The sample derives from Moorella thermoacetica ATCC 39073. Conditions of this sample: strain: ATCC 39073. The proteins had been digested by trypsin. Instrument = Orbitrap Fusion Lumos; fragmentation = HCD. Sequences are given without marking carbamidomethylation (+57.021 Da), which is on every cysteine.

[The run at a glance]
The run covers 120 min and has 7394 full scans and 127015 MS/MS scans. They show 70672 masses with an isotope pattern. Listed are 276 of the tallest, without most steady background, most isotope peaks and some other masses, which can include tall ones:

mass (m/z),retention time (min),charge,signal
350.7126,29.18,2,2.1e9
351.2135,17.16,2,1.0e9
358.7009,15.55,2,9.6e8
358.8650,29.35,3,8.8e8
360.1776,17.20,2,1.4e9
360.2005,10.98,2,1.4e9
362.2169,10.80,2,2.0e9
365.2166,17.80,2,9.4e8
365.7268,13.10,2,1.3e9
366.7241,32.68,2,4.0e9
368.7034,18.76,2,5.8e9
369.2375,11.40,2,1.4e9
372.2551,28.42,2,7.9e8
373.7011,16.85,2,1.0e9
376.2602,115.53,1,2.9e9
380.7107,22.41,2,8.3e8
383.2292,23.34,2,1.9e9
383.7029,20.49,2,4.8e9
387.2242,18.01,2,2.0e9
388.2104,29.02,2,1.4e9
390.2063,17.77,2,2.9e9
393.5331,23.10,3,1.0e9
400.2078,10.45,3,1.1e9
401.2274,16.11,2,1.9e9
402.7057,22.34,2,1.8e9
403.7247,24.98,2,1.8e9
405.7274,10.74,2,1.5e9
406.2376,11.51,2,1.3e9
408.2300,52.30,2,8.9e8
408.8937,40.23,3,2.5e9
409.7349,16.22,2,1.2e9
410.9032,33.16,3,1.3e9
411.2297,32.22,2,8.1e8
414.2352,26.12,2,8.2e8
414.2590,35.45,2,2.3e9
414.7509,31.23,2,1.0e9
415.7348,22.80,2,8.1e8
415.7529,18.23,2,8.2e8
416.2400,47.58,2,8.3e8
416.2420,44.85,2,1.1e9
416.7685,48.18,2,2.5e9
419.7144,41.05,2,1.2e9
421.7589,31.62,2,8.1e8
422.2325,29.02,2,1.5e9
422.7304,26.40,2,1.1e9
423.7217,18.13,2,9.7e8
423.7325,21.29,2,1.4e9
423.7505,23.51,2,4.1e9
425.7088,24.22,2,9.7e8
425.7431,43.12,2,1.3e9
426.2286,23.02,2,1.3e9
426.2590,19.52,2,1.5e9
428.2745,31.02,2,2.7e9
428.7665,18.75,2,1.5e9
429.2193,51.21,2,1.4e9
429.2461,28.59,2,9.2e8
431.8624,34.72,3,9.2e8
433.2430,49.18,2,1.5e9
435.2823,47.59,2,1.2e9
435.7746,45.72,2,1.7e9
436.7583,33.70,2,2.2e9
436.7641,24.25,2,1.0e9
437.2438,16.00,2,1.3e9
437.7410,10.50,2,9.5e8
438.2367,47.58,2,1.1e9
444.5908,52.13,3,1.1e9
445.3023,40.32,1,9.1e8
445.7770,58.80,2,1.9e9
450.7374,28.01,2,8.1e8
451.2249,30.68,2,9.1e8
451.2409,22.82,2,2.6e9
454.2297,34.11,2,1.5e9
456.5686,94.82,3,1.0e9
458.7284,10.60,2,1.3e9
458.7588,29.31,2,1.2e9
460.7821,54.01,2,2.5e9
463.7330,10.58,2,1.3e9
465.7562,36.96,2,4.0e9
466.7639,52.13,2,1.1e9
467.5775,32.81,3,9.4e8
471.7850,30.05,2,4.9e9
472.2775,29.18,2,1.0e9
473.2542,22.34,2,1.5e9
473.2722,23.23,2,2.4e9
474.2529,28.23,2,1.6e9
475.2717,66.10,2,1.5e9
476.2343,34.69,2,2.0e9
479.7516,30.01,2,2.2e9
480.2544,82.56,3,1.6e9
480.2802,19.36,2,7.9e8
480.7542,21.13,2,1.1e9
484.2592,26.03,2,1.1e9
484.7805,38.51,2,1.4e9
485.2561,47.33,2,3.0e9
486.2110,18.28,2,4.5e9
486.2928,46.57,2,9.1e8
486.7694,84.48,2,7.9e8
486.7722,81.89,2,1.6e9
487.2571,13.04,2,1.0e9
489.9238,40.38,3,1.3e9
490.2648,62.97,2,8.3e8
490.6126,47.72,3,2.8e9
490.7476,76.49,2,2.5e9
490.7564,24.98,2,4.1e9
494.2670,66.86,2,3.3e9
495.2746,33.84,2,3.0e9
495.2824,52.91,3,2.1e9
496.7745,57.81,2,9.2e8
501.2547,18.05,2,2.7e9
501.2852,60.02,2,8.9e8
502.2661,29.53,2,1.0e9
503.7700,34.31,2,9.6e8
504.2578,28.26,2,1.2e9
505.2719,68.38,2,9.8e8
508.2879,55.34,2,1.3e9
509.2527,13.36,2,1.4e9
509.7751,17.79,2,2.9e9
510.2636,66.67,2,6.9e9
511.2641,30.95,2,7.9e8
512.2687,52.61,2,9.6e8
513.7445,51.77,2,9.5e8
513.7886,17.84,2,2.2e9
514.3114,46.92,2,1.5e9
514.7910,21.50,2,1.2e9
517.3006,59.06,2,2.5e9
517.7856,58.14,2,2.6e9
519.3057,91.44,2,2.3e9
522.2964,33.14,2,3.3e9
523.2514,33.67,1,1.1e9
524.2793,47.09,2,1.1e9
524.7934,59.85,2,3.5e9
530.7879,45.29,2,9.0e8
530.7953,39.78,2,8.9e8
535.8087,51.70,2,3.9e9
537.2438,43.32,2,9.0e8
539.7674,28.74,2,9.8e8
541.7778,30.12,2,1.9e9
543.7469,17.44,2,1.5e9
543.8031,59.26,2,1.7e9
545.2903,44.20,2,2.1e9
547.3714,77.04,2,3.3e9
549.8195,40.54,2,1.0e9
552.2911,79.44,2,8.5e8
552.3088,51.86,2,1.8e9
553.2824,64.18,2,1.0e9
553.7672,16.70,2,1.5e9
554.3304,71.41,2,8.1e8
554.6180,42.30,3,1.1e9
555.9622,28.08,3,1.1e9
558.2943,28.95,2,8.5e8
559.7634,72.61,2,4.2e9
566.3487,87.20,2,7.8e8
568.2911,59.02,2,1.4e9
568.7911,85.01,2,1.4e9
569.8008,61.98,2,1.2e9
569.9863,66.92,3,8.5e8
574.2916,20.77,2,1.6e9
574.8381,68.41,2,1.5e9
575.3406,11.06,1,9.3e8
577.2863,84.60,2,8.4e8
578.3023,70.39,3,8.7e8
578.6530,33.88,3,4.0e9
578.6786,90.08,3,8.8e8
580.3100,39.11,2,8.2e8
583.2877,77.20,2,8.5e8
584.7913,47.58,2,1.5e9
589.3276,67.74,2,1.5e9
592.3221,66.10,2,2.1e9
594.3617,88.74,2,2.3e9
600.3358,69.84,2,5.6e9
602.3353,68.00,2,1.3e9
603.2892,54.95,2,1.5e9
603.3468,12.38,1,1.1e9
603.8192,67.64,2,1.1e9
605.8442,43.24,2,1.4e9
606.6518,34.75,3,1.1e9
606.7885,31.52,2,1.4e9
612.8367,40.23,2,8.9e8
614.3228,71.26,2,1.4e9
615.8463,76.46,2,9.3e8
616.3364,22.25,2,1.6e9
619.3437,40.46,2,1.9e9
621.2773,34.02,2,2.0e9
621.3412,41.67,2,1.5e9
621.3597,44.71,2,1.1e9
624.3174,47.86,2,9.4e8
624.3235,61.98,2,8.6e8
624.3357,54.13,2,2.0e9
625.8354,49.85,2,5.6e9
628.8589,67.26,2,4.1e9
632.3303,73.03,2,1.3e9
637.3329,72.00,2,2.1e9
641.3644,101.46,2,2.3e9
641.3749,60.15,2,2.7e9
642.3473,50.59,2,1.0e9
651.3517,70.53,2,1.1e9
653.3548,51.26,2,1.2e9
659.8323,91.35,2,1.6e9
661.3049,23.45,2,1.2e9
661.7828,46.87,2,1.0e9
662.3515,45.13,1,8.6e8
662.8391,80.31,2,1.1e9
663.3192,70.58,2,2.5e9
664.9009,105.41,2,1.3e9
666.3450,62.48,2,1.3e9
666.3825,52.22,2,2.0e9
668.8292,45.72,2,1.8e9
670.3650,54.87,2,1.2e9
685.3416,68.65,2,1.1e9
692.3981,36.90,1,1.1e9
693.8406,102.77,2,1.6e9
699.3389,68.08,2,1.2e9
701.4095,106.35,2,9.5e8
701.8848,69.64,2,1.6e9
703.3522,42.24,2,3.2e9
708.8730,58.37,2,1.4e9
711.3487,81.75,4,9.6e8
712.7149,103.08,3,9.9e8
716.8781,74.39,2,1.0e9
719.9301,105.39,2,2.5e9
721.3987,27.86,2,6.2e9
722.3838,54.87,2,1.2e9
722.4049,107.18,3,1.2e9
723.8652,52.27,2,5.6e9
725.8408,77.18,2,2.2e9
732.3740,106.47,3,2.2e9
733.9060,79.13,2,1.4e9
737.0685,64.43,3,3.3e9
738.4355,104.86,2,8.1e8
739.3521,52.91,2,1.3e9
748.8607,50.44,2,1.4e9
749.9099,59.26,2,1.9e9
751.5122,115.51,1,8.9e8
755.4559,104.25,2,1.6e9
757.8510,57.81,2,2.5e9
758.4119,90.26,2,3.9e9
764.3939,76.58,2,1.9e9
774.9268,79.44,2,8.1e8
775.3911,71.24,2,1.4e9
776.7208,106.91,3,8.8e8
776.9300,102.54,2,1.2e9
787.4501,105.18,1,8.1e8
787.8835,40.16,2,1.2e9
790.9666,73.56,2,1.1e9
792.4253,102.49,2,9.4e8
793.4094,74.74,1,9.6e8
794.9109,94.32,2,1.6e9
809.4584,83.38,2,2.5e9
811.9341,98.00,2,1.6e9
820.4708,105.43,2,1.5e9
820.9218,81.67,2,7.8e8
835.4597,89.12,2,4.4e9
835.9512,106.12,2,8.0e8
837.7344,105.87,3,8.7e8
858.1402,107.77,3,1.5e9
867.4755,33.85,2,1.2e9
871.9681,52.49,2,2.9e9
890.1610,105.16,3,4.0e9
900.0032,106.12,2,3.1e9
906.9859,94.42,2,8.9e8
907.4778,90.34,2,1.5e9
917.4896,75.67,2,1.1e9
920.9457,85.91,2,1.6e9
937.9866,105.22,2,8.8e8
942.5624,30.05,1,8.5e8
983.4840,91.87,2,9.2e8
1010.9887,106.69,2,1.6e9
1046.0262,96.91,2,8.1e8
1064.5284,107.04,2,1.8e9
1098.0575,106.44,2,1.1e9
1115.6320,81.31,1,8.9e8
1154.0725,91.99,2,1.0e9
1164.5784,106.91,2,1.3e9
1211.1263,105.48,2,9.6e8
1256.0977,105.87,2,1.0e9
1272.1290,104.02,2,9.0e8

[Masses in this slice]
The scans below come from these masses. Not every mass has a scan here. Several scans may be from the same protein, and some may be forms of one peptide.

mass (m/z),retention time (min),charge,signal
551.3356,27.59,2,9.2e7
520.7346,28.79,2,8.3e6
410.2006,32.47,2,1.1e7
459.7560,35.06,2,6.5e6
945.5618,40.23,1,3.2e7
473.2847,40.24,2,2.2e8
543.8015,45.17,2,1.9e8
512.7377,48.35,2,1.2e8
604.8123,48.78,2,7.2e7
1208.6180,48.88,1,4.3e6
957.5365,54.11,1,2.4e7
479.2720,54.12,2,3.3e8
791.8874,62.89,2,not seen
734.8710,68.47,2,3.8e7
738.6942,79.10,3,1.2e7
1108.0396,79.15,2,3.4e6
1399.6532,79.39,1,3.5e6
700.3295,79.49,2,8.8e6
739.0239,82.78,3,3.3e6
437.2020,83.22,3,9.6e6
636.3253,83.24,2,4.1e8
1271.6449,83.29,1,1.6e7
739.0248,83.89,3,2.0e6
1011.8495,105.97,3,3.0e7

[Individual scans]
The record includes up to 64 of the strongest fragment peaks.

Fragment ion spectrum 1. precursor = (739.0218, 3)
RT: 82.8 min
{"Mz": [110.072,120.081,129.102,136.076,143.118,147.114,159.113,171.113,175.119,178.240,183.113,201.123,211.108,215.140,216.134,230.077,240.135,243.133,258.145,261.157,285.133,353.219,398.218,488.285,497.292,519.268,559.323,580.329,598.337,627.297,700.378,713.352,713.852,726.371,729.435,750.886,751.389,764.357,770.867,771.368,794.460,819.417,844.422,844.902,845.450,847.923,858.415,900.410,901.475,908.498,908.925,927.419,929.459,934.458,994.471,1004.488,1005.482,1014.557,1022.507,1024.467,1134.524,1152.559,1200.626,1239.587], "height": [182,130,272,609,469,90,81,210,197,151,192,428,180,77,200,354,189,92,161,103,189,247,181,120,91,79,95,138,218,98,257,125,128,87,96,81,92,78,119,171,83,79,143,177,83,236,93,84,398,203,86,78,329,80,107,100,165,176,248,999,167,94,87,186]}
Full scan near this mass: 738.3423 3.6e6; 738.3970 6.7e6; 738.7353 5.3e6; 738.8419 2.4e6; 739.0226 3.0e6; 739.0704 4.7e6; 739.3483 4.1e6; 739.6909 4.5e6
What it could be:
#1 EVGIEFN(+0.98)SVSKPYNMTGWR [0.95]
Labelled peaks:
Imm-F	120.081
Imm-Y	136.076
y1	175.119
a2	201.123
b2-H2O	211.108
a3	258.145
y4	519.268
y12^2	713.352
y12^2 iso1	713.852
b13^2	726.371
y6	764.357
y13^2	770.867
y13^2 iso1	771.368
y15-NH3^2	900.410
y15^2	908.925
y7	927.419
y8	1024.467
y9	1152.559
y10	1239.587

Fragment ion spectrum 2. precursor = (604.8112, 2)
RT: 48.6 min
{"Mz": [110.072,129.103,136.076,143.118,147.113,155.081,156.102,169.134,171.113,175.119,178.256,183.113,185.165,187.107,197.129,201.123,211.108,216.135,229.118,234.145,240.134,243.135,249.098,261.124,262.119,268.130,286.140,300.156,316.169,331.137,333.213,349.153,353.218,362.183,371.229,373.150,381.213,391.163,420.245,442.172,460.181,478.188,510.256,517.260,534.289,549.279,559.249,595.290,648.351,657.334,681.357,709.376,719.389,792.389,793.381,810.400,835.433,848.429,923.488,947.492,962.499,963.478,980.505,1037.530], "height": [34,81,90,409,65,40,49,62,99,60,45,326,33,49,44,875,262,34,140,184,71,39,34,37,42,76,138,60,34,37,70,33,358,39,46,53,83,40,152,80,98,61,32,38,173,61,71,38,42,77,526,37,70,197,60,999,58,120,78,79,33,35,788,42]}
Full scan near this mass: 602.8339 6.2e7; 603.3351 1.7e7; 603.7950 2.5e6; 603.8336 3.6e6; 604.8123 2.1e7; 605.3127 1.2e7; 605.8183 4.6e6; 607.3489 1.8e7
What it could be:
#1 EVGIEFNSVSK [0.99]
Labelled peaks:
y1-H2O	129.103
internal GI-CO	143.118
y1	147.113
internal GI	171.113
internal SV	187.107
a2	201.123
b2-H2O	211.108
y2-H2O	216.135
b2	229.118
y2	234.145
internal IE	243.135
internal FN	262.119
b3-H2O	268.130
b3	286.140
internal GIE	300.156
y3	333.213
internal FNS	349.153
internal EFN-H2O	373.150
b4-H2O	381.213
internal EFN	391.163
y4	420.245
b5-H2O	510.256
y5-NH3	517.260
y5	534.289
y6	681.357
y7-H2O	792.389
y7	810.400
y8	923.488
y9-H2O	962.499
y9-NH3	963.478
y9	980.505

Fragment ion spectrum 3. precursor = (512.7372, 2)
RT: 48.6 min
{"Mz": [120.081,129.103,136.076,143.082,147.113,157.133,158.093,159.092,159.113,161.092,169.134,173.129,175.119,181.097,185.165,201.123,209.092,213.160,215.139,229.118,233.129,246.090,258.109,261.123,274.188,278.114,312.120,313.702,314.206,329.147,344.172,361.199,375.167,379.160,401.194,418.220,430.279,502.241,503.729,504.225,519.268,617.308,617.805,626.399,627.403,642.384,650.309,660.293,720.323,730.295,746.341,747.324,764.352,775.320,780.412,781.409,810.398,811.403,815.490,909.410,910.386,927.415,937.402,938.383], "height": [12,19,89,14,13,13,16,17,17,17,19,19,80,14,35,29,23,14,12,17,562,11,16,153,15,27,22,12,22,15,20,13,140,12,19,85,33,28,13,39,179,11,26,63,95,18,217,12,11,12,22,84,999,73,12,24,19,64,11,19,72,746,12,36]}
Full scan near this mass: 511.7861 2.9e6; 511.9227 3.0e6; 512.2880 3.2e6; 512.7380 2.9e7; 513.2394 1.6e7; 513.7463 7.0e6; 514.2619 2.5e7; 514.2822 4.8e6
Compared with scan 1, the neutral mass is about 1190.58 Da lighter. The peaks in common include scan 1's y1, y4, y6 and y7.
What it could be:
#1 PYNMTGWR [0.99]
Labelled peaks:
Imm-Y	136.076
y1-NH3	158.093
Imm-W	159.092
y1	175.119
a2	233.129
internal NM	246.090
b2	261.123
internal YN	278.114
y2-NH3	344.172
y2	361.199
b3	375.167
y3-NH3	401.194
y3	418.220
y4-NH3	502.241
p-H2O^2	503.729
p-NH3^2	504.225
y4	519.268
y5	650.309
y6-H2O	746.341
y6-NH3	747.324
y6	764.352
y7-H2O	909.410
y7-NH3	910.386
y7	927.415

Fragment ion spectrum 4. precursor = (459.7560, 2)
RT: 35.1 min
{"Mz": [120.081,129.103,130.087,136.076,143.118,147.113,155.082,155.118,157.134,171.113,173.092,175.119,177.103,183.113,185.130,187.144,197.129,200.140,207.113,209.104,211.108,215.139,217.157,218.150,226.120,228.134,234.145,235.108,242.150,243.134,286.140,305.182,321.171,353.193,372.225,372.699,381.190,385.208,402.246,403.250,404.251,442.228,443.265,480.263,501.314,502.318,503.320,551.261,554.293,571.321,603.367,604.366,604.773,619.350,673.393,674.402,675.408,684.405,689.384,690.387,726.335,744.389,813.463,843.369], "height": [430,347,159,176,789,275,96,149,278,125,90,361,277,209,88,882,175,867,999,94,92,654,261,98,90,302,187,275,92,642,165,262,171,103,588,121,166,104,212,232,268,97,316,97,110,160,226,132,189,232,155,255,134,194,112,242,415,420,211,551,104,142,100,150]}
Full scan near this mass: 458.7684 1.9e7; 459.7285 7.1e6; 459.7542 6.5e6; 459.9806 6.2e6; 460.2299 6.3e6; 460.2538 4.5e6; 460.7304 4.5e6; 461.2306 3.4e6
What it could be:
#1 SFLQAPGAK [0.99]
Labelled peaks:
Imm-F	120.081
y1-H2O	129.103
y1-NH3	130.087
y1	147.113
y2-H2O	200.140
a2	207.113
y2	218.150
internal APG	226.120
b2	235.108
y4	372.225
y5	443.265
y6-NH3	554.293
y6	571.321
y7	684.405

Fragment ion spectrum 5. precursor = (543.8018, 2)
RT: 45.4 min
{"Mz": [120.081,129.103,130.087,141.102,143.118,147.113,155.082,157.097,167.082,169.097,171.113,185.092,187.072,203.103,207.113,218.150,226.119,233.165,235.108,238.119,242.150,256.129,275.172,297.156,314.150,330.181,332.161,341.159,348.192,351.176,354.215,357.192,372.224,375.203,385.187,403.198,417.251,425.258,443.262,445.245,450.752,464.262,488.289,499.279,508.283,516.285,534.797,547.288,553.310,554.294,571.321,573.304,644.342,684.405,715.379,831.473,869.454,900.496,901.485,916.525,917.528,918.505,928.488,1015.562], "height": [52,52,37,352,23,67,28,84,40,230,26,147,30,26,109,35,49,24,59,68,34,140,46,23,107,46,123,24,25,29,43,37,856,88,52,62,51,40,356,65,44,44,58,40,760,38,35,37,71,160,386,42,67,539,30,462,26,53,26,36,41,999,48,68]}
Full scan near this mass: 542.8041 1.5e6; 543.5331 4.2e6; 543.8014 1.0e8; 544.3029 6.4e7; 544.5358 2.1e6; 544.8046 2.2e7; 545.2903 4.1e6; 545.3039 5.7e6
Compared with scan 4, this peptide measures about 168.09 Da heavier. Recurring here: that scan's y1, y2, y4, y5, y6 and y7. Shifted by that mass: that scan's b2 to 403.198 (b4 here).
What it could be:
#1 APSFLQAPGAK [0.99]
Labelled peaks:
Imm-F	120.081
y1-H2O	129.103
y1-NH3	130.087
a2	141.102
y1	147.113
internal PG	155.082
internal PS-CO	157.097
internal PS-H2O	167.082
b2	169.097
internal PS	185.092
internal SF-CO	207.113
y2	218.150
internal APG	226.119
internal SF	235.108
b3-H2O	238.119
internal LQ	242.150
b3	256.129
y3	275.172
internal QAP	297.156
internal PSF-H2O	314.150
internal SFL-H2O	330.181
internal PSF	332.161
internal SFL	348.192
y4-H2O	354.215
y4	372.224
a4	375.203
b4-H2O	385.187
b4	403.198
y5	443.262
internal PSFL	445.245
y9-H2O^2	450.752
a5	488.289
y10-H2O^2	499.279
y10^2	508.283
b5	516.285
p-H2O^2	534.797
y6-NH3	554.294
y6	571.321
internal PSFLQ	573.304
b6	644.342
y7	684.405
b7	715.379
y8	831.473
b9	869.454
y9-H2O	900.496
y9-NH3	901.485
y9	918.505
y10	1015.562

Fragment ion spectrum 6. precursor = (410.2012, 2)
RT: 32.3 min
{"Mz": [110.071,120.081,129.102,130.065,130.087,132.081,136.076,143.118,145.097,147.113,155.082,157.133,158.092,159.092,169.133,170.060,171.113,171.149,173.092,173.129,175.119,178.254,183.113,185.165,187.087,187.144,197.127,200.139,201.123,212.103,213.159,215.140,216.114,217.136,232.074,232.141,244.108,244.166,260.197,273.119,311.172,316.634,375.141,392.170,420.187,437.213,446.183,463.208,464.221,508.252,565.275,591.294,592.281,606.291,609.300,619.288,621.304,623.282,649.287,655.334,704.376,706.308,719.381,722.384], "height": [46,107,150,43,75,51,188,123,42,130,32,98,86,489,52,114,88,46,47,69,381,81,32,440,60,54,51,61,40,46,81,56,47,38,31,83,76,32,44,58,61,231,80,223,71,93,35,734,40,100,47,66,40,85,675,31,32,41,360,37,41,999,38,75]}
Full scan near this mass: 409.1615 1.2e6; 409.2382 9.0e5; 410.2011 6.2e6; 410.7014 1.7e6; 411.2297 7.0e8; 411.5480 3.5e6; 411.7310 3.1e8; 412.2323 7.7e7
What it could be:
#1 LGWACGR [0.99]
Labelled peaks:
a2	143.118
y1-NH3	158.092
Imm-W	159.092
b2	171.113
y1	175.119
internal GW-CO	216.114
internal AC	232.074
y2	232.141
internal GW	244.108
y5-NH3^2	316.634
y3-NH3	375.141
y3	392.170
y4-NH3	446.183
y4	463.208
y5	649.287
y6	706.308

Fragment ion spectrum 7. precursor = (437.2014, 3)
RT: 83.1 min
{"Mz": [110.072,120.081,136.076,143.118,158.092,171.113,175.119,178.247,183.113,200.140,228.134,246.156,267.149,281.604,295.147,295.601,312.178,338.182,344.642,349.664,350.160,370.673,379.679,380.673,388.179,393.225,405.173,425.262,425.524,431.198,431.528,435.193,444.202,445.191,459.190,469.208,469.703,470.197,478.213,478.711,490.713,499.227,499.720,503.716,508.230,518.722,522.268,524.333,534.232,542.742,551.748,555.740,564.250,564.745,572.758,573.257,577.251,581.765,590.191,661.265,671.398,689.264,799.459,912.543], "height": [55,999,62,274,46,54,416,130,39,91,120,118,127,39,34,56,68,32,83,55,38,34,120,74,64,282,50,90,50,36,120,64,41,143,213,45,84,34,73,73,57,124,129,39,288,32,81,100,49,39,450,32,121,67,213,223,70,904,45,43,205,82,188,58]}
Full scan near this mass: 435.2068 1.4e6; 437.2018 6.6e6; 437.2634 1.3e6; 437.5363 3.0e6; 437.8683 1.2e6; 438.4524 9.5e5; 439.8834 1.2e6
What it could be:
#1 FFQEVVEFAR + a calcium ion in place of two protons (+37.947 Da) (site open) [0.90]
Labelled peaks:
Imm-F	120.081
y1-NH3	158.092
y1	175.119
y2	246.156
a2	267.149
b2	295.147
y9^3	388.179
y3	393.225
p-H2O^3	431.198
p-NH3^3	431.528
y7-H2O^2	435.193
y7^2	444.202
y8-H2O^2	499.227
y8-NH3^2	499.720
y8^2	508.230
y4	522.268
y9-H2O^2	572.758
y9-NH3^2	573.257
y9^2	581.765
b4	590.191
a5	661.265
b5	689.264

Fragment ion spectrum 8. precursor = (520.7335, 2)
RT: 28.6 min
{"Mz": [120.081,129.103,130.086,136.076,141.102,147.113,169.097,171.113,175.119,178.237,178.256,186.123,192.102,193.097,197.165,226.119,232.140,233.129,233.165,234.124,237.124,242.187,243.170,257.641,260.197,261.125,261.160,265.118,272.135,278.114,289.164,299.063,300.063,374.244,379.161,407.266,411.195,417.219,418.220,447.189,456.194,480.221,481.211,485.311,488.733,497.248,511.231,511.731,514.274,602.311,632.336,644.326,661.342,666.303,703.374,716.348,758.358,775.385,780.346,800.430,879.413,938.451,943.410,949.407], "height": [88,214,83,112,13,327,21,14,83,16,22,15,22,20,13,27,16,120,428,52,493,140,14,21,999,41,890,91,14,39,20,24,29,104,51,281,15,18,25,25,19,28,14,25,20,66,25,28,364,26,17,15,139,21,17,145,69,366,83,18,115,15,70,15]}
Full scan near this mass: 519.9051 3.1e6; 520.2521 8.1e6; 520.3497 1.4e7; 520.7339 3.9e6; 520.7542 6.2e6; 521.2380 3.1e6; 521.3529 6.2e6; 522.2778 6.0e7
Against scan 3, the neutral mass is about 15.99 Da heavier. The peaks in common include scan 3's b2, y1 and y3. Moved by the same mass: that scan's y5 to 666.303, y6 to 780.346, y7 to 943.410.
What it could be:
#1 PYNM(+15.99)TGWR [0.70]
Labelled peaks:
Imm-Y	136.076
y1	175.119
a2	233.129
b2	261.125
y3	418.220
p-CH4SO^2	488.733
p-H2O^2	511.731
y5	666.303
y6-CH4SO	716.348
y6	780.346
y7-CH4SO	879.413
y7	943.410

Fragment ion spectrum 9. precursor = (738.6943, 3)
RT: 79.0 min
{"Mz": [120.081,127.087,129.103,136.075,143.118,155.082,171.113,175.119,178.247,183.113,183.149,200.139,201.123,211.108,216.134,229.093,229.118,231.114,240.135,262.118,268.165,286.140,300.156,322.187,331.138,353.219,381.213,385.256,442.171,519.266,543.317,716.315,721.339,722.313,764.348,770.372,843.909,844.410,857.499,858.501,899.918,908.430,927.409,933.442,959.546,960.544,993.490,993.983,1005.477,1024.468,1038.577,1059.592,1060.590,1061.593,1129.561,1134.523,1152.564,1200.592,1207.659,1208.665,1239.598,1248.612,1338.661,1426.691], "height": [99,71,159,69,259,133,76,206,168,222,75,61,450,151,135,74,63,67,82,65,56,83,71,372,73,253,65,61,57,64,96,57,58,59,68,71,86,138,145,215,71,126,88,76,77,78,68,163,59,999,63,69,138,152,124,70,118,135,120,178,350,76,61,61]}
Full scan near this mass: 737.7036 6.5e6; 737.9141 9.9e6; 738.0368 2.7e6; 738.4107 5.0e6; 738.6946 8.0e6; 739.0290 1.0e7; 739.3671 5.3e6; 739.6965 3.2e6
Against scan 1, this peptide measures about 0.98 Da lighter. Shared peaks include scan 1's y1, y4, y6, y7, y8, y9 and y10. Moved by the same mass, divided by the ion's charge: scan 1's y13^2 to 770.372, y15^2 to 908.430.
What it could be:
#1 EVGIEFNSVSKPYNMTGWR [0.99]
Labelled peaks:
Imm-F	120.081
Imm-Y	136.075
internal GI-CO	143.118
internal GI	171.113
y1	175.119
a2	201.123
b2-H2O	211.108
internal SK	216.134
b2	229.118
internal FN	262.118
b3	286.140
internal GIE	300.156
b4-H2O	381.213
y4	519.266
y6	764.348
y13^2	770.372
y14^2	843.909
y14^2 iso1	844.410
y15-NH3^2	899.918
y15^2	908.430
y7	927.409
y17^2	993.490
y8	1024.468
y9	1152.564
y10	1239.598
y11	1338.661

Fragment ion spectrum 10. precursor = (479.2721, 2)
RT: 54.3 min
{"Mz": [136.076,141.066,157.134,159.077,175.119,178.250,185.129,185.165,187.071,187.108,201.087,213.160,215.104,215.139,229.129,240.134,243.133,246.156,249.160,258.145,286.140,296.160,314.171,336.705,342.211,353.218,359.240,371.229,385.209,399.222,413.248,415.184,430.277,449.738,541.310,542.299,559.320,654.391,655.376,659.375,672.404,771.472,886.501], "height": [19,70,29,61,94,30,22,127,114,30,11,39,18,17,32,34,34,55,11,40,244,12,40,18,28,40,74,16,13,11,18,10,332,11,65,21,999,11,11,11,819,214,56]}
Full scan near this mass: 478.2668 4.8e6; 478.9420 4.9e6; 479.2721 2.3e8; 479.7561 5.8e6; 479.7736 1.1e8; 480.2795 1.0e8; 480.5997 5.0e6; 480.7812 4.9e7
What it could be:
#1 ADVIEALAR [0.99]
Labelled peaks:
internal AL-CO	157.134
a2	159.077
y1	175.119
internal AL	185.129
internal VI-CO	185.165
b2	187.071
internal DV-CO	187.108
internal EA	201.087
internal VI	213.160
internal DV	215.104
internal IE-CO	215.139
y2-NH3	229.129
internal IE	243.133
y2	246.156
a3	258.145
b3	286.140
internal IEA-H2O	296.160
internal IEA	314.171
y6^2	336.705
y3-NH3	342.211
y3	359.240
a4	371.229
internal EALA	385.209
b4	399.222
y4-NH3	413.248
y4	430.277
y5-H2O	541.310
y5-NH3	542.299
y5	559.320
y6-H2O	654.391
y6-NH3	655.376
y6	672.404
y7	771.472
y8	886.501

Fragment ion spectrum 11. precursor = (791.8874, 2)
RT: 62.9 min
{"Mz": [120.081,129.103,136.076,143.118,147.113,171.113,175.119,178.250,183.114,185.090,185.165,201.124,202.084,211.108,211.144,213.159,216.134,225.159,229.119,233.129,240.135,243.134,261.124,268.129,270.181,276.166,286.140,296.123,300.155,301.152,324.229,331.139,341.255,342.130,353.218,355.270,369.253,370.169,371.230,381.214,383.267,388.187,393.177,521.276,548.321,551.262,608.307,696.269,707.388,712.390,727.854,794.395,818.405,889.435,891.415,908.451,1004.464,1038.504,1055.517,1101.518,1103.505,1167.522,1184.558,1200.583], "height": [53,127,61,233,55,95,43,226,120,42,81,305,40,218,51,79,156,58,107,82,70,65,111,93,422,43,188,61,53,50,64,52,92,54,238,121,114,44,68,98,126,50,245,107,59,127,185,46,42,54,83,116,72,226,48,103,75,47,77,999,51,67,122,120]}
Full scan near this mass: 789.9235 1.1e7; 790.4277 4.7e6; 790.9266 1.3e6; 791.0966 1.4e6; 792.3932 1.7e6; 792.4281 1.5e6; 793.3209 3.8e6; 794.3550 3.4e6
Compared with scan 2, the neutral mass is about 374.15 Da heavier. The peaks in common include that scan's b2 and b3. Shifted by that mass: scan 2's y1 to 521.276 (y4 here), y2 to 608.307 (y5 here), y4 to 794.395 (y7 here), y5 to 908.451 (y8 here), y6 to 1055.517 (y9 here).
What it could be:
#1 EVGIEFNSVSKPYN [0.99]
Labelled peaks:
Imm-F	120.081
Imm-Y	136.076
a2	201.124
b2-H2O	211.108
b2	229.119
b3-H2O	268.129
internal VGI	270.181
b3	286.140
y2	296.123
internal GIE	300.155
internal NSV	301.152
b4-H2O	381.214
y3	393.177
y4	521.276
y5	608.307
y7	794.395
y8-NH3	891.415
y8	908.451
y9-NH3	1038.504
y9	1055.517
y10-NH3	1167.522
y10	1184.558

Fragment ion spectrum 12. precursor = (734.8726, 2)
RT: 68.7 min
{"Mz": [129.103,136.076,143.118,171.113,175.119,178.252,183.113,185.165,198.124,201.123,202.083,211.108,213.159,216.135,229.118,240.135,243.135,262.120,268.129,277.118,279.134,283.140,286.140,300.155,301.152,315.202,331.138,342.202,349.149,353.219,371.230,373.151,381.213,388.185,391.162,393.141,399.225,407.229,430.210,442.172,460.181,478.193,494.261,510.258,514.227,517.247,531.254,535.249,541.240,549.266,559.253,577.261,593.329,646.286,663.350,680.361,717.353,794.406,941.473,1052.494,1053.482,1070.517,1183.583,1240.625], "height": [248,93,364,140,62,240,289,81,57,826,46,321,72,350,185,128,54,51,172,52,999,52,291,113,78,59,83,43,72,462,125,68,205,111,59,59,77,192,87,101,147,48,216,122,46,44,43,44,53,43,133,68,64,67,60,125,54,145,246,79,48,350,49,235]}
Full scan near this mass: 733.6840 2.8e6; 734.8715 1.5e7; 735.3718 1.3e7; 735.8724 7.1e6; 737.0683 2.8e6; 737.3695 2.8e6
Relative to scan 11, this peptide measures about 114.03 Da lighter. Shared peaks include that scan's b2 and b3. Moved by the same mass: scan 11's y7 to 680.361 (y6 here), y8 to 794.406 (y7 here), y9 to 941.473 (y8 here), y10 to 1070.517 (y9 here).
What it could be:
#1 EVGIEFNSVSKPY [0.99]
Labelled peaks:
Imm-Y	136.076
internal GI-CO	143.118
internal GI	171.113
internal SK-H2O	198.124
a2	201.123
internal NS	202.083
b2-H2O	211.108
internal SK	216.135
b2	229.118
internal IE	243.135
internal FN	262.120
b3-H2O	268.129
internal EF	277.118
y2	279.134
internal NSV-H2O	283.140
b3	286.140
internal GIE	300.155
internal NSV	301.152
internal VSK	315.202
internal FNS-H2O	331.138
internal FNS	349.149
a4	371.230
internal EFN-H2O	373.151
b4-H2O	381.213
internal NSVS	388.185
internal EFN	391.162
b4	399.225
y3	407.229
internal EFNS	478.193
y4	494.261
b5-H2O	510.258
y5	593.329
y6	680.361
y7	794.406
y8	941.473
y9-NH3	1053.482
y9	1070.517
y11	1240.625

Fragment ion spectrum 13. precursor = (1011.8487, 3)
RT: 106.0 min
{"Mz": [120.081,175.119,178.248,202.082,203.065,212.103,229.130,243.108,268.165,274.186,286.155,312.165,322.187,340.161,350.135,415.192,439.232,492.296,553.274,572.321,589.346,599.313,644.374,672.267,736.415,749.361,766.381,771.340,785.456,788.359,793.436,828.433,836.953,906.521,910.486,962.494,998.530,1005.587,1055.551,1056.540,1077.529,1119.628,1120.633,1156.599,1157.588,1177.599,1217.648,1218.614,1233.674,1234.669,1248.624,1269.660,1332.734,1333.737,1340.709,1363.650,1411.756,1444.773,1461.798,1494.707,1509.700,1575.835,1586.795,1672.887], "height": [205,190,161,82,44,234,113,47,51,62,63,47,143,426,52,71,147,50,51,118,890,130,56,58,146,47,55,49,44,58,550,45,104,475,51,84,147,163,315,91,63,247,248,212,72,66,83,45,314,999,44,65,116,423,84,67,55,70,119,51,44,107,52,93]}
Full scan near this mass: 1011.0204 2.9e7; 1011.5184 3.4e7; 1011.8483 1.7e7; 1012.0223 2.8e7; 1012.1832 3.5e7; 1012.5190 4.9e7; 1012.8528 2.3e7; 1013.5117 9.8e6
What it could be:
#1 SNIDSGAFQAVQYAGIAALTGPQEGLAEVR [0.90]
Labelled peaks:
Imm-F	120.081
y1	175.119
b2	202.082
y2	274.186
y6	644.374
y9	998.530
y10	1055.551
y11	1156.599
y13	1340.709
y14	1411.756
b15	1509.700
Likely also present: SDFPNQVNNVLGFPGIFR [z=2] - b2 203.065, y2 322.187, b3 350.135, y4 492.296, y5 589.346, y6 736.415, b7 788.359, y7 793.436, y8 906.521, y9 1005.587, y10 1119.628, y11 1233.674

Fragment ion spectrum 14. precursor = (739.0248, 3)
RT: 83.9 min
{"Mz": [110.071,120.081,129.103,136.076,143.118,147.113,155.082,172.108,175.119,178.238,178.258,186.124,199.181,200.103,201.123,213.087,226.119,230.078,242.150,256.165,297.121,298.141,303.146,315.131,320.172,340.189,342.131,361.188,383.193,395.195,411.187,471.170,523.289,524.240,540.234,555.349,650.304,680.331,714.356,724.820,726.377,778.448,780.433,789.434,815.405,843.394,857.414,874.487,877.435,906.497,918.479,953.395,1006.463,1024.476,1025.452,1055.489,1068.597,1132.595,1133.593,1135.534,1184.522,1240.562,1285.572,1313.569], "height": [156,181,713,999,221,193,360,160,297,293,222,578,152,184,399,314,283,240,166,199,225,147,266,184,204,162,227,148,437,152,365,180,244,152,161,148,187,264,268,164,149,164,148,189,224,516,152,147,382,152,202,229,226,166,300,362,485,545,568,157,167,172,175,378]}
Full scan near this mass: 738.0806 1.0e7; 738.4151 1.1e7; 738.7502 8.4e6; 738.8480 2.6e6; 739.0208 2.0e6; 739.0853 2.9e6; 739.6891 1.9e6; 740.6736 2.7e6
What it could be: no peptide assigned

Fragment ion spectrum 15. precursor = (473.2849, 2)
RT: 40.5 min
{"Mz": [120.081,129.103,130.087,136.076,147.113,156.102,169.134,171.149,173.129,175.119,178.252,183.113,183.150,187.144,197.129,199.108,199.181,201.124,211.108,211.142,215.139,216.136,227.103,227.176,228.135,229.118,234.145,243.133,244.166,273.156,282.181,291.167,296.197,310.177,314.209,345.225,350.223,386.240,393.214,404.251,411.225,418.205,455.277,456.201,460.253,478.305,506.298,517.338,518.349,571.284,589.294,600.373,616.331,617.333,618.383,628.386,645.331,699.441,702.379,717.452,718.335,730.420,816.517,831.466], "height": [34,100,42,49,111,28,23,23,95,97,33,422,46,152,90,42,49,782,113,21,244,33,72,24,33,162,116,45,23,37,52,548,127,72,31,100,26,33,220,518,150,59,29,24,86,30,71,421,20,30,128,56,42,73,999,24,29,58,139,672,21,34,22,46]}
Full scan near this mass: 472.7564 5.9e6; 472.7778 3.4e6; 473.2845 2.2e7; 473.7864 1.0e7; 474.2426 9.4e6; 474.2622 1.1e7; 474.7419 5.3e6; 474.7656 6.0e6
What it could be:
#1 EVVTLIGSK [0.99]
Labelled peaks:
y1-H2O	129.103
y1-NH3	130.087
y1	147.113
internal TL-CO	187.144
internal TL-H2O	197.129
internal LI-CO	199.181
a2	201.124
b2-H2O	211.108
internal TL	215.139
y2-H2O	216.136
internal LI	227.176
b2	229.118
y2	234.145
y3-H2O	273.156
y3	291.167
internal VTL-H2O	296.197
b3-H2O	310.177
internal VTL	314.209
y7-H2O^2	350.223
y4-H2O	386.240
y4	404.251
b4-H2O	411.225
y5	517.338
y6-H2O	600.373
y6	618.383
y7-H2O	699.441
y7	717.452
y8	816.517

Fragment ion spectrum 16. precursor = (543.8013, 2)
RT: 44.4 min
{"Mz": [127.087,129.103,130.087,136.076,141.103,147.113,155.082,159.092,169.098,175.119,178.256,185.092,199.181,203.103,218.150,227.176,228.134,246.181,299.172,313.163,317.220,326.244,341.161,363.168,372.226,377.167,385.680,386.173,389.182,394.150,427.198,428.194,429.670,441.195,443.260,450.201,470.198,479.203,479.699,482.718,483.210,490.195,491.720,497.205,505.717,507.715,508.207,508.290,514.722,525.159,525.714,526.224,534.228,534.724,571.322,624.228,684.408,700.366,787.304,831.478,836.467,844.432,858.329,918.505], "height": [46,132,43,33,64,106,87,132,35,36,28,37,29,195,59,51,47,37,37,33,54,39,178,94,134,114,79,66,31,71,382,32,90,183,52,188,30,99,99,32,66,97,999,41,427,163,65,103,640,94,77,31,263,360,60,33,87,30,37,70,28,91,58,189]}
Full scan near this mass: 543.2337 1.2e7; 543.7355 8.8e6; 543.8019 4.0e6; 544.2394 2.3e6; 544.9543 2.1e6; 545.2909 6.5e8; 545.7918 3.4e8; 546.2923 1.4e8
The same precursor as scan 5. The peaks in common include scan 5's y2, y4, y5, y6, y7, y8, y9 and y10^2.
What it could be:
#1 APSFLQAPGAK [0.90]
Labelled peaks:
y1-H2O	129.103
y1-NH3	130.087
a2	141.103
y1	147.113
b2	169.098
y2	218.150
a3	228.134
y4	372.226
y5	443.260
y10^2	508.290
y6	571.322
y7	684.408
y8	831.478
y9	918.505

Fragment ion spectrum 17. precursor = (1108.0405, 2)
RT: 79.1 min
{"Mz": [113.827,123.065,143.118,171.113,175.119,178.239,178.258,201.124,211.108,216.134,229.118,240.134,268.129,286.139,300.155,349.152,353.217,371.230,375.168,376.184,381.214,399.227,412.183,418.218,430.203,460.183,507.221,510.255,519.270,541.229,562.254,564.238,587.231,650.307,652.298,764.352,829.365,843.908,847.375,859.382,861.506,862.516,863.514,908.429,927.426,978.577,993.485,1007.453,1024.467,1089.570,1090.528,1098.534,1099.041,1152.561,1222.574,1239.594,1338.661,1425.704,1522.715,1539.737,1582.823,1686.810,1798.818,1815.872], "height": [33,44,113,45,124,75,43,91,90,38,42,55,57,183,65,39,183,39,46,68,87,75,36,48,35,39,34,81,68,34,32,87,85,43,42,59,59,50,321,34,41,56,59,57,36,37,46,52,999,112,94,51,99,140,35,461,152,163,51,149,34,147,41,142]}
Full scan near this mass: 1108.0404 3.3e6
What it could be:
#1 EVGIEFNSVSKPYNMTGWR selected as M+1 [0.99]
Labelled peaks:
internal GI-CO	143.118
internal GI	171.113
y1	175.119
a2	201.124
b2-H2O	211.108
internal SK	216.134
b2	229.118
b3-H2O	268.129
b3	286.139
internal GIE	300.155
internal FNS	349.152
a4	371.230
internal PYN	375.168
b4-H2O	381.214
b4	399.227
y3	418.218
b5-H2O	510.255
y4	519.270
y5	650.307
y6	764.352
y14^2	843.908
b8-NH3	859.382
y15^2	908.429
y7	927.426
y17^2	993.485
y8-NH3	1007.453
y8	1024.467
p-H2O^2	1098.534
p-NH3^2	1099.041
y9	1152.561
y10-NH3	1222.574
y10	1239.594
y11	1338.661
y12	1425.704
y13-NH3	1522.715
y13	1539.737
y14	1686.810
y15-NH3	1798.818
y15	1815.872

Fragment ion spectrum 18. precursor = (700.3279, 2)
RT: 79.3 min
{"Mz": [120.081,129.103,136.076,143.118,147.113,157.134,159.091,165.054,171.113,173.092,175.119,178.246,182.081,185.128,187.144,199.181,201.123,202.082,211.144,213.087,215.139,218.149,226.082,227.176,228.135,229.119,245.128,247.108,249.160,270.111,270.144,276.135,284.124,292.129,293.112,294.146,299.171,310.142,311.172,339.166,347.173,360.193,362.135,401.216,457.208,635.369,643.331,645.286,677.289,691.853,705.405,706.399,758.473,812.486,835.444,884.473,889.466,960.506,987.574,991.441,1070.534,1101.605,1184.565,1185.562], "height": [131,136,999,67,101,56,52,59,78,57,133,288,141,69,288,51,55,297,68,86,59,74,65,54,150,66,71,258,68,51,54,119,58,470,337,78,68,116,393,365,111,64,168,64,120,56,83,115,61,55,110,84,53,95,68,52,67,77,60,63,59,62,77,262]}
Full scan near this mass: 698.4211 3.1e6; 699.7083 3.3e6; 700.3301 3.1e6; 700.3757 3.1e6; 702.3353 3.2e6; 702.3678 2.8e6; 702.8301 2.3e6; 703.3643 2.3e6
What it could be:
#1 SNIDSGAFQAVQY [0.85]
Labelled peaks:
Imm-F	120.081
Imm-Y	136.076
y1	182.081
b2	202.082
internal GAF	276.135
y2-H2O	292.129
y2-NH3	293.112
internal QAV	299.171
y2	310.142
internal AFQ	347.173
b7	645.286
b10	991.441

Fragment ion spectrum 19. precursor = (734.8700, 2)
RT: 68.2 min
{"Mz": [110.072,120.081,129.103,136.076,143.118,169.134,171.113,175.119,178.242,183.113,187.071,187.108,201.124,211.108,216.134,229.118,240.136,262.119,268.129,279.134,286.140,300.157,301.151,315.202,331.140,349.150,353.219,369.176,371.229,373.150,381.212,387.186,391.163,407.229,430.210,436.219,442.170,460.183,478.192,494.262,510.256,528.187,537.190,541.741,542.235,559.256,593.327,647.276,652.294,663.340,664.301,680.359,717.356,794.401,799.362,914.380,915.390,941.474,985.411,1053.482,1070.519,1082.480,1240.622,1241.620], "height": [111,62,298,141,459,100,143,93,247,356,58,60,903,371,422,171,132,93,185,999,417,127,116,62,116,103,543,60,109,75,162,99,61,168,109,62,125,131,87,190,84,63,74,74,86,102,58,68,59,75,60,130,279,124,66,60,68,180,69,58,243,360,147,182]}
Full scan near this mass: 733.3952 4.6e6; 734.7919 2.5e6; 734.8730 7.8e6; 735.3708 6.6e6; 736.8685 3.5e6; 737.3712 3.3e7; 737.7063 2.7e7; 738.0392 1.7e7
The same precursor as scan 12 and at about the same time. The peaks in common include that scan's y3, y4, y5, y6, y7, y8, y9 and y11.
What it could be:
#1 EVGIEFNSVSKPY [0.99]
Labelled peaks:
Imm-F	120.081
Imm-Y	136.076
internal GI-CO	143.118
internal GI	171.113
internal SV	187.108
a2	201.124
b2-H2O	211.108
internal SK	216.134
b2	229.118
internal FN	262.119
b3-H2O	268.129
y2	279.134
b3	286.140
internal GIE	300.157
internal NSV	301.151
internal VSK	315.202
internal FNS-H2O	331.140
internal FNS	349.150
internal EFN-H2O	373.150
b4-H2O	381.212
internal EFN	391.163
y3	407.229
internal EFNS	478.192
y4	494.262
b5-H2O	510.256
y5	593.327
y6-NH3	663.340
y6	680.359
y7	794.401
y8	941.474
y9-NH3	1053.482
y9	1070.519
y11	1240.622
y11 iso1	1241.620

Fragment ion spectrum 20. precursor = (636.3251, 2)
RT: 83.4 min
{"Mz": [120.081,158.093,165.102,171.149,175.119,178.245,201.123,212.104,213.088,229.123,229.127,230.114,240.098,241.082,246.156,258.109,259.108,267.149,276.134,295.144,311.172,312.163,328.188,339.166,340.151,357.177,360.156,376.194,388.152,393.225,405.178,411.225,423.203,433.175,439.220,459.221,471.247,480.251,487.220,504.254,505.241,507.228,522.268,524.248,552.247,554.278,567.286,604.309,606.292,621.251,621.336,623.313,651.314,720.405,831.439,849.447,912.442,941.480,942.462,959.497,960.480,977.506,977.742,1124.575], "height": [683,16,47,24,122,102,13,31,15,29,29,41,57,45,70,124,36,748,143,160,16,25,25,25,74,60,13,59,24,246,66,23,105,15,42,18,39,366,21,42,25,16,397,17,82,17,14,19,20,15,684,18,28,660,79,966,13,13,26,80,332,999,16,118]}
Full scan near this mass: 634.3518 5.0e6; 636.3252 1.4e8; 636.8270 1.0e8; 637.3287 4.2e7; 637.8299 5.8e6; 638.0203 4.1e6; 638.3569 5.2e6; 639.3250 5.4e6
Relative to scan 7, this peptide measures about 37.95 Da lighter. The peaks in common include scan 7's b2, y1, y2, y3 and y4. Shifted by that mass: scan 7's b4 to 552.247, b5 to 651.314.
What it could be:
#1 FFQEVVEFAR [0.99]
Labelled peaks:
Imm-F	120.081
y1-NH3	158.093
y1	175.119
y2-NH3	229.127
internal QE-CO	230.114
internal QE-H2O	240.098
y2	246.156
internal QE	258.109
a2	267.149
internal FQ	276.134
b2	295.144
y5^2	311.172
internal EVV	328.188
internal QEV-H2O	339.166
internal QEV	357.177
y3-NH3	376.194
y3	393.225
internal FQE	405.178
b3	423.203
y8-H2O^2	480.251
y4-H2O	504.254
y4-NH3	505.241
y4	522.268
a4	524.248
b4	552.247
y9-NH3^2	554.278
y5-NH3	604.309
y5	621.336
b5	651.314
y6	720.405
y7-H2O	831.439
y7	849.447
y8-H2O	959.497
y8-NH3	960.480
y8	977.506
y9	1124.575

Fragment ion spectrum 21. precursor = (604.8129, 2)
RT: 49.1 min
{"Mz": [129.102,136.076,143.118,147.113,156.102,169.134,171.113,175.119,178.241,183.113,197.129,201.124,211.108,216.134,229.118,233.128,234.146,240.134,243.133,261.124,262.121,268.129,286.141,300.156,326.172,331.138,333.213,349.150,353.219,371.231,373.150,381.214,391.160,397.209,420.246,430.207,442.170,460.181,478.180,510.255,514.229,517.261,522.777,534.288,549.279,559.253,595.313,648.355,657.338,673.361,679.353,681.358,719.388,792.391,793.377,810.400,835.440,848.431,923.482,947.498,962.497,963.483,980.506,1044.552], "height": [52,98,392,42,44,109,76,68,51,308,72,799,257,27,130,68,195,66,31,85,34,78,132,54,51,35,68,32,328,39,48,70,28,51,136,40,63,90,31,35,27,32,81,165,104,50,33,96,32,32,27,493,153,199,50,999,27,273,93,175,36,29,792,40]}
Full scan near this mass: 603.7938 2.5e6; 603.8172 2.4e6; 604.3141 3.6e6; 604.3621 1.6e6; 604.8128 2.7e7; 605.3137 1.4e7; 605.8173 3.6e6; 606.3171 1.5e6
The same precursor as scan 2 and at about the same time. Recurring here: scan 2's y2, y3, y4, y5, y6, y7, y8 and y9.
What it could be:
#1 EVGIEFNSVSK [0.99]
Labelled peaks:
y1-H2O	129.102
internal GI-CO	143.118
y1	147.113
internal GI	171.113
a2	201.124
b2-H2O	211.108
y2-H2O	216.134
b2	229.118
y2	234.146
internal IE	243.133
internal FN	262.121
b3-H2O	268.129
b3	286.141
internal GIE	300.156
internal FNS-H2O	331.138
y3	333.213
internal FNS	349.150
internal EFN-H2O	373.150
b4-H2O	381.214
internal EFN	391.160
y4	420.246
b5-H2O	510.255
y5-NH3	517.261
y5	534.288
y6	681.358
y7-H2O	792.391
y7-NH3	793.377
y7	810.400
y8	923.482
y9-H2O	962.497
y9-NH3	963.483
y9	980.506

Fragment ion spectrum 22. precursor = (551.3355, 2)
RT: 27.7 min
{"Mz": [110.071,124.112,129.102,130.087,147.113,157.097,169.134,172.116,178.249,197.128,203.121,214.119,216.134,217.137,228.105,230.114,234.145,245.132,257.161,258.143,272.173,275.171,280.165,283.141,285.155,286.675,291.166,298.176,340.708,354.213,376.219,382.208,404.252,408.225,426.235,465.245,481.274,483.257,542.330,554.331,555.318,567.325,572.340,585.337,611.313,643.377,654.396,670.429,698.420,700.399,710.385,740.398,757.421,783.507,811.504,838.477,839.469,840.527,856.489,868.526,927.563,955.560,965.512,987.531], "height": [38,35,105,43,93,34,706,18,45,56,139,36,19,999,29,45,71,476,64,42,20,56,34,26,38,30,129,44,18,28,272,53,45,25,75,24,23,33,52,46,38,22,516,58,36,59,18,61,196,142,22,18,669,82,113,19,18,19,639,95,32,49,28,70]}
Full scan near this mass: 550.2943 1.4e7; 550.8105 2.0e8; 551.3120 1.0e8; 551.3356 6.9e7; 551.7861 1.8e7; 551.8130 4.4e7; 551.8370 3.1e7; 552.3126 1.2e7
Against scan 15, this peptide measures about 156.10 Da heavier. The peaks in common include that scan's y1, y2, y3 and y4.
What it could be:
#1 REVVTLIGSK [0.90]
Labelled peaks:
y1-H2O	129.102
y1-NH3	130.087
y1	147.113
y2-H2O	216.134
y2	234.145
y3	291.166
b6-H2O^2	340.708
y4	404.252
p-H2O^2	542.330
b5-H2O	567.325
b5	585.337
a6	670.429
b6	698.420
a7	783.507
b7	811.504
a8	840.527
b8	868.526
a9	927.563
b9	955.560
Likely also present: IMVGGAPVTQK [z=2] - b2 245.132, y2 275.171, y3 376.219, y5 572.340, y6 643.377, y7 700.399, y8 757.421, y9 856.489, y10 987.531

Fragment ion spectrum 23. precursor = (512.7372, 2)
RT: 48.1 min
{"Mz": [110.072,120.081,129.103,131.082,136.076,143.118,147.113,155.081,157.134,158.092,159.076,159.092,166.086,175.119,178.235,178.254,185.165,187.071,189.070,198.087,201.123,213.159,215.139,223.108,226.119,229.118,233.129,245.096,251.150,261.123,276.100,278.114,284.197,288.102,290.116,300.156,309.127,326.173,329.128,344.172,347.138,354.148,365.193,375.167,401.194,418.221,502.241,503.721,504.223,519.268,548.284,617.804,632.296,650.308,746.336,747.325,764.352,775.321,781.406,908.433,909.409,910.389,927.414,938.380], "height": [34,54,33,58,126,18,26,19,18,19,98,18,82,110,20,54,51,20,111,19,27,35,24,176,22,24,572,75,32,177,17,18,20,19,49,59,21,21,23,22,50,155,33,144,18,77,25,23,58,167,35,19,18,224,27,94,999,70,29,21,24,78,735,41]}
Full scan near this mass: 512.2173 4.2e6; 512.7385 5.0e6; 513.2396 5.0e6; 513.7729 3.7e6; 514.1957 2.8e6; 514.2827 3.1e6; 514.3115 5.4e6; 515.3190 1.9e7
The same precursor as scan 3. Shared peaks include that scan's b2, b3, y1, y3, y4, y5, y6 and y7.
What it could be:
#1 PYNMTGWR [0.99]
Labelled peaks:
internal TG-CO	131.082
Imm-Y	136.076
y1-NH3	158.092
internal TG	159.076
Imm-W	159.092
y1	175.119
a2	233.129
b2	261.123
internal YN	278.114
internal MTG	290.116
internal NMT-H2O	329.128
y2-NH3	344.172
internal NMT	347.138
b3	375.167
y3-NH3	401.194
y3	418.221
y4-NH3	502.241
p-NH3^2	504.223
y4	519.268
y5-H2O	632.296
y5	650.308
y6-H2O	746.336
y6-NH3	747.325
y6	764.352
y7-H2O	909.409
y7-NH3	910.389
y7	927.414

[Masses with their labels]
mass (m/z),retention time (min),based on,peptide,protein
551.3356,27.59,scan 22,REVVTLIGSK,dapL
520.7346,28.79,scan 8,PYNM(+15.99)TGWR (uncertain),"dapL, if the peptide is right"
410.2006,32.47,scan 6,LGWACGR,dapL
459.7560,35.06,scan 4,SFLQAPGAK,dapL
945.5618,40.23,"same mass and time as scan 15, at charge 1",EVVTLIGSK,dapL
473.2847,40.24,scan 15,EVVTLIGSK,dapL
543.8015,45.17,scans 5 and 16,APSFLQAPGAK,dapL
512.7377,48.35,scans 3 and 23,PYNMTGWR,dapL
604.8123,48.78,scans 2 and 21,EVGIEFNSVSK,dapL
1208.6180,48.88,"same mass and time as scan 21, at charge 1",EVGIEFNSVSK,dapL
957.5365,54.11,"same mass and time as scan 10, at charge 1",ADVIEALAR,dapL
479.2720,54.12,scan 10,ADVIEALAR,dapL
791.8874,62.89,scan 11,EVGIEFNSVSKPYN,dapL
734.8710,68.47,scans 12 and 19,EVGIEFNSVSKPY,dapL
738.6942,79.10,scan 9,EVGIEFNSVSKPYNMTGWR,dapL
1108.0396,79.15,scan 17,EVGIEFNSVSKPYNMTGWR selected as M+1,dapL
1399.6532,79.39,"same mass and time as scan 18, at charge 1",SNIDSGAFQAVQY,dapL
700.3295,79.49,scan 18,SNIDSGAFQAVQY,dapL
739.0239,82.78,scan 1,EVGIEFN(+0.98)SVSKPYNMTGWR,dapL
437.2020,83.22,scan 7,"FFQEVVEFAR plus a calcium ion in place of two protons (+37.947 Da), site not determined",dapL
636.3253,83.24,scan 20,FFQEVVEFAR,dapL
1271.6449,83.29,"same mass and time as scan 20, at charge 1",FFQEVVEFAR,dapL
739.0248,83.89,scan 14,unassigned,-
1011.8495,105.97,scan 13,SNIDSGAFQAVQYAGIAALTGPQEGLAEVR,dapL

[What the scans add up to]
- Scans 1, 2, 3, 4, 5, 6, 7, 9, 10, 11, 12, 13, 15, 16, 17, 18, 19, 20, 21, 22 and 23: 14 peptides of LL-diaminopimelate aminotransferase (dapL, Q2RK33). These scans cover residues 93-102, 186-195, 217-262 and 265-294 of its 390 residues. Scan 8 may belong here too.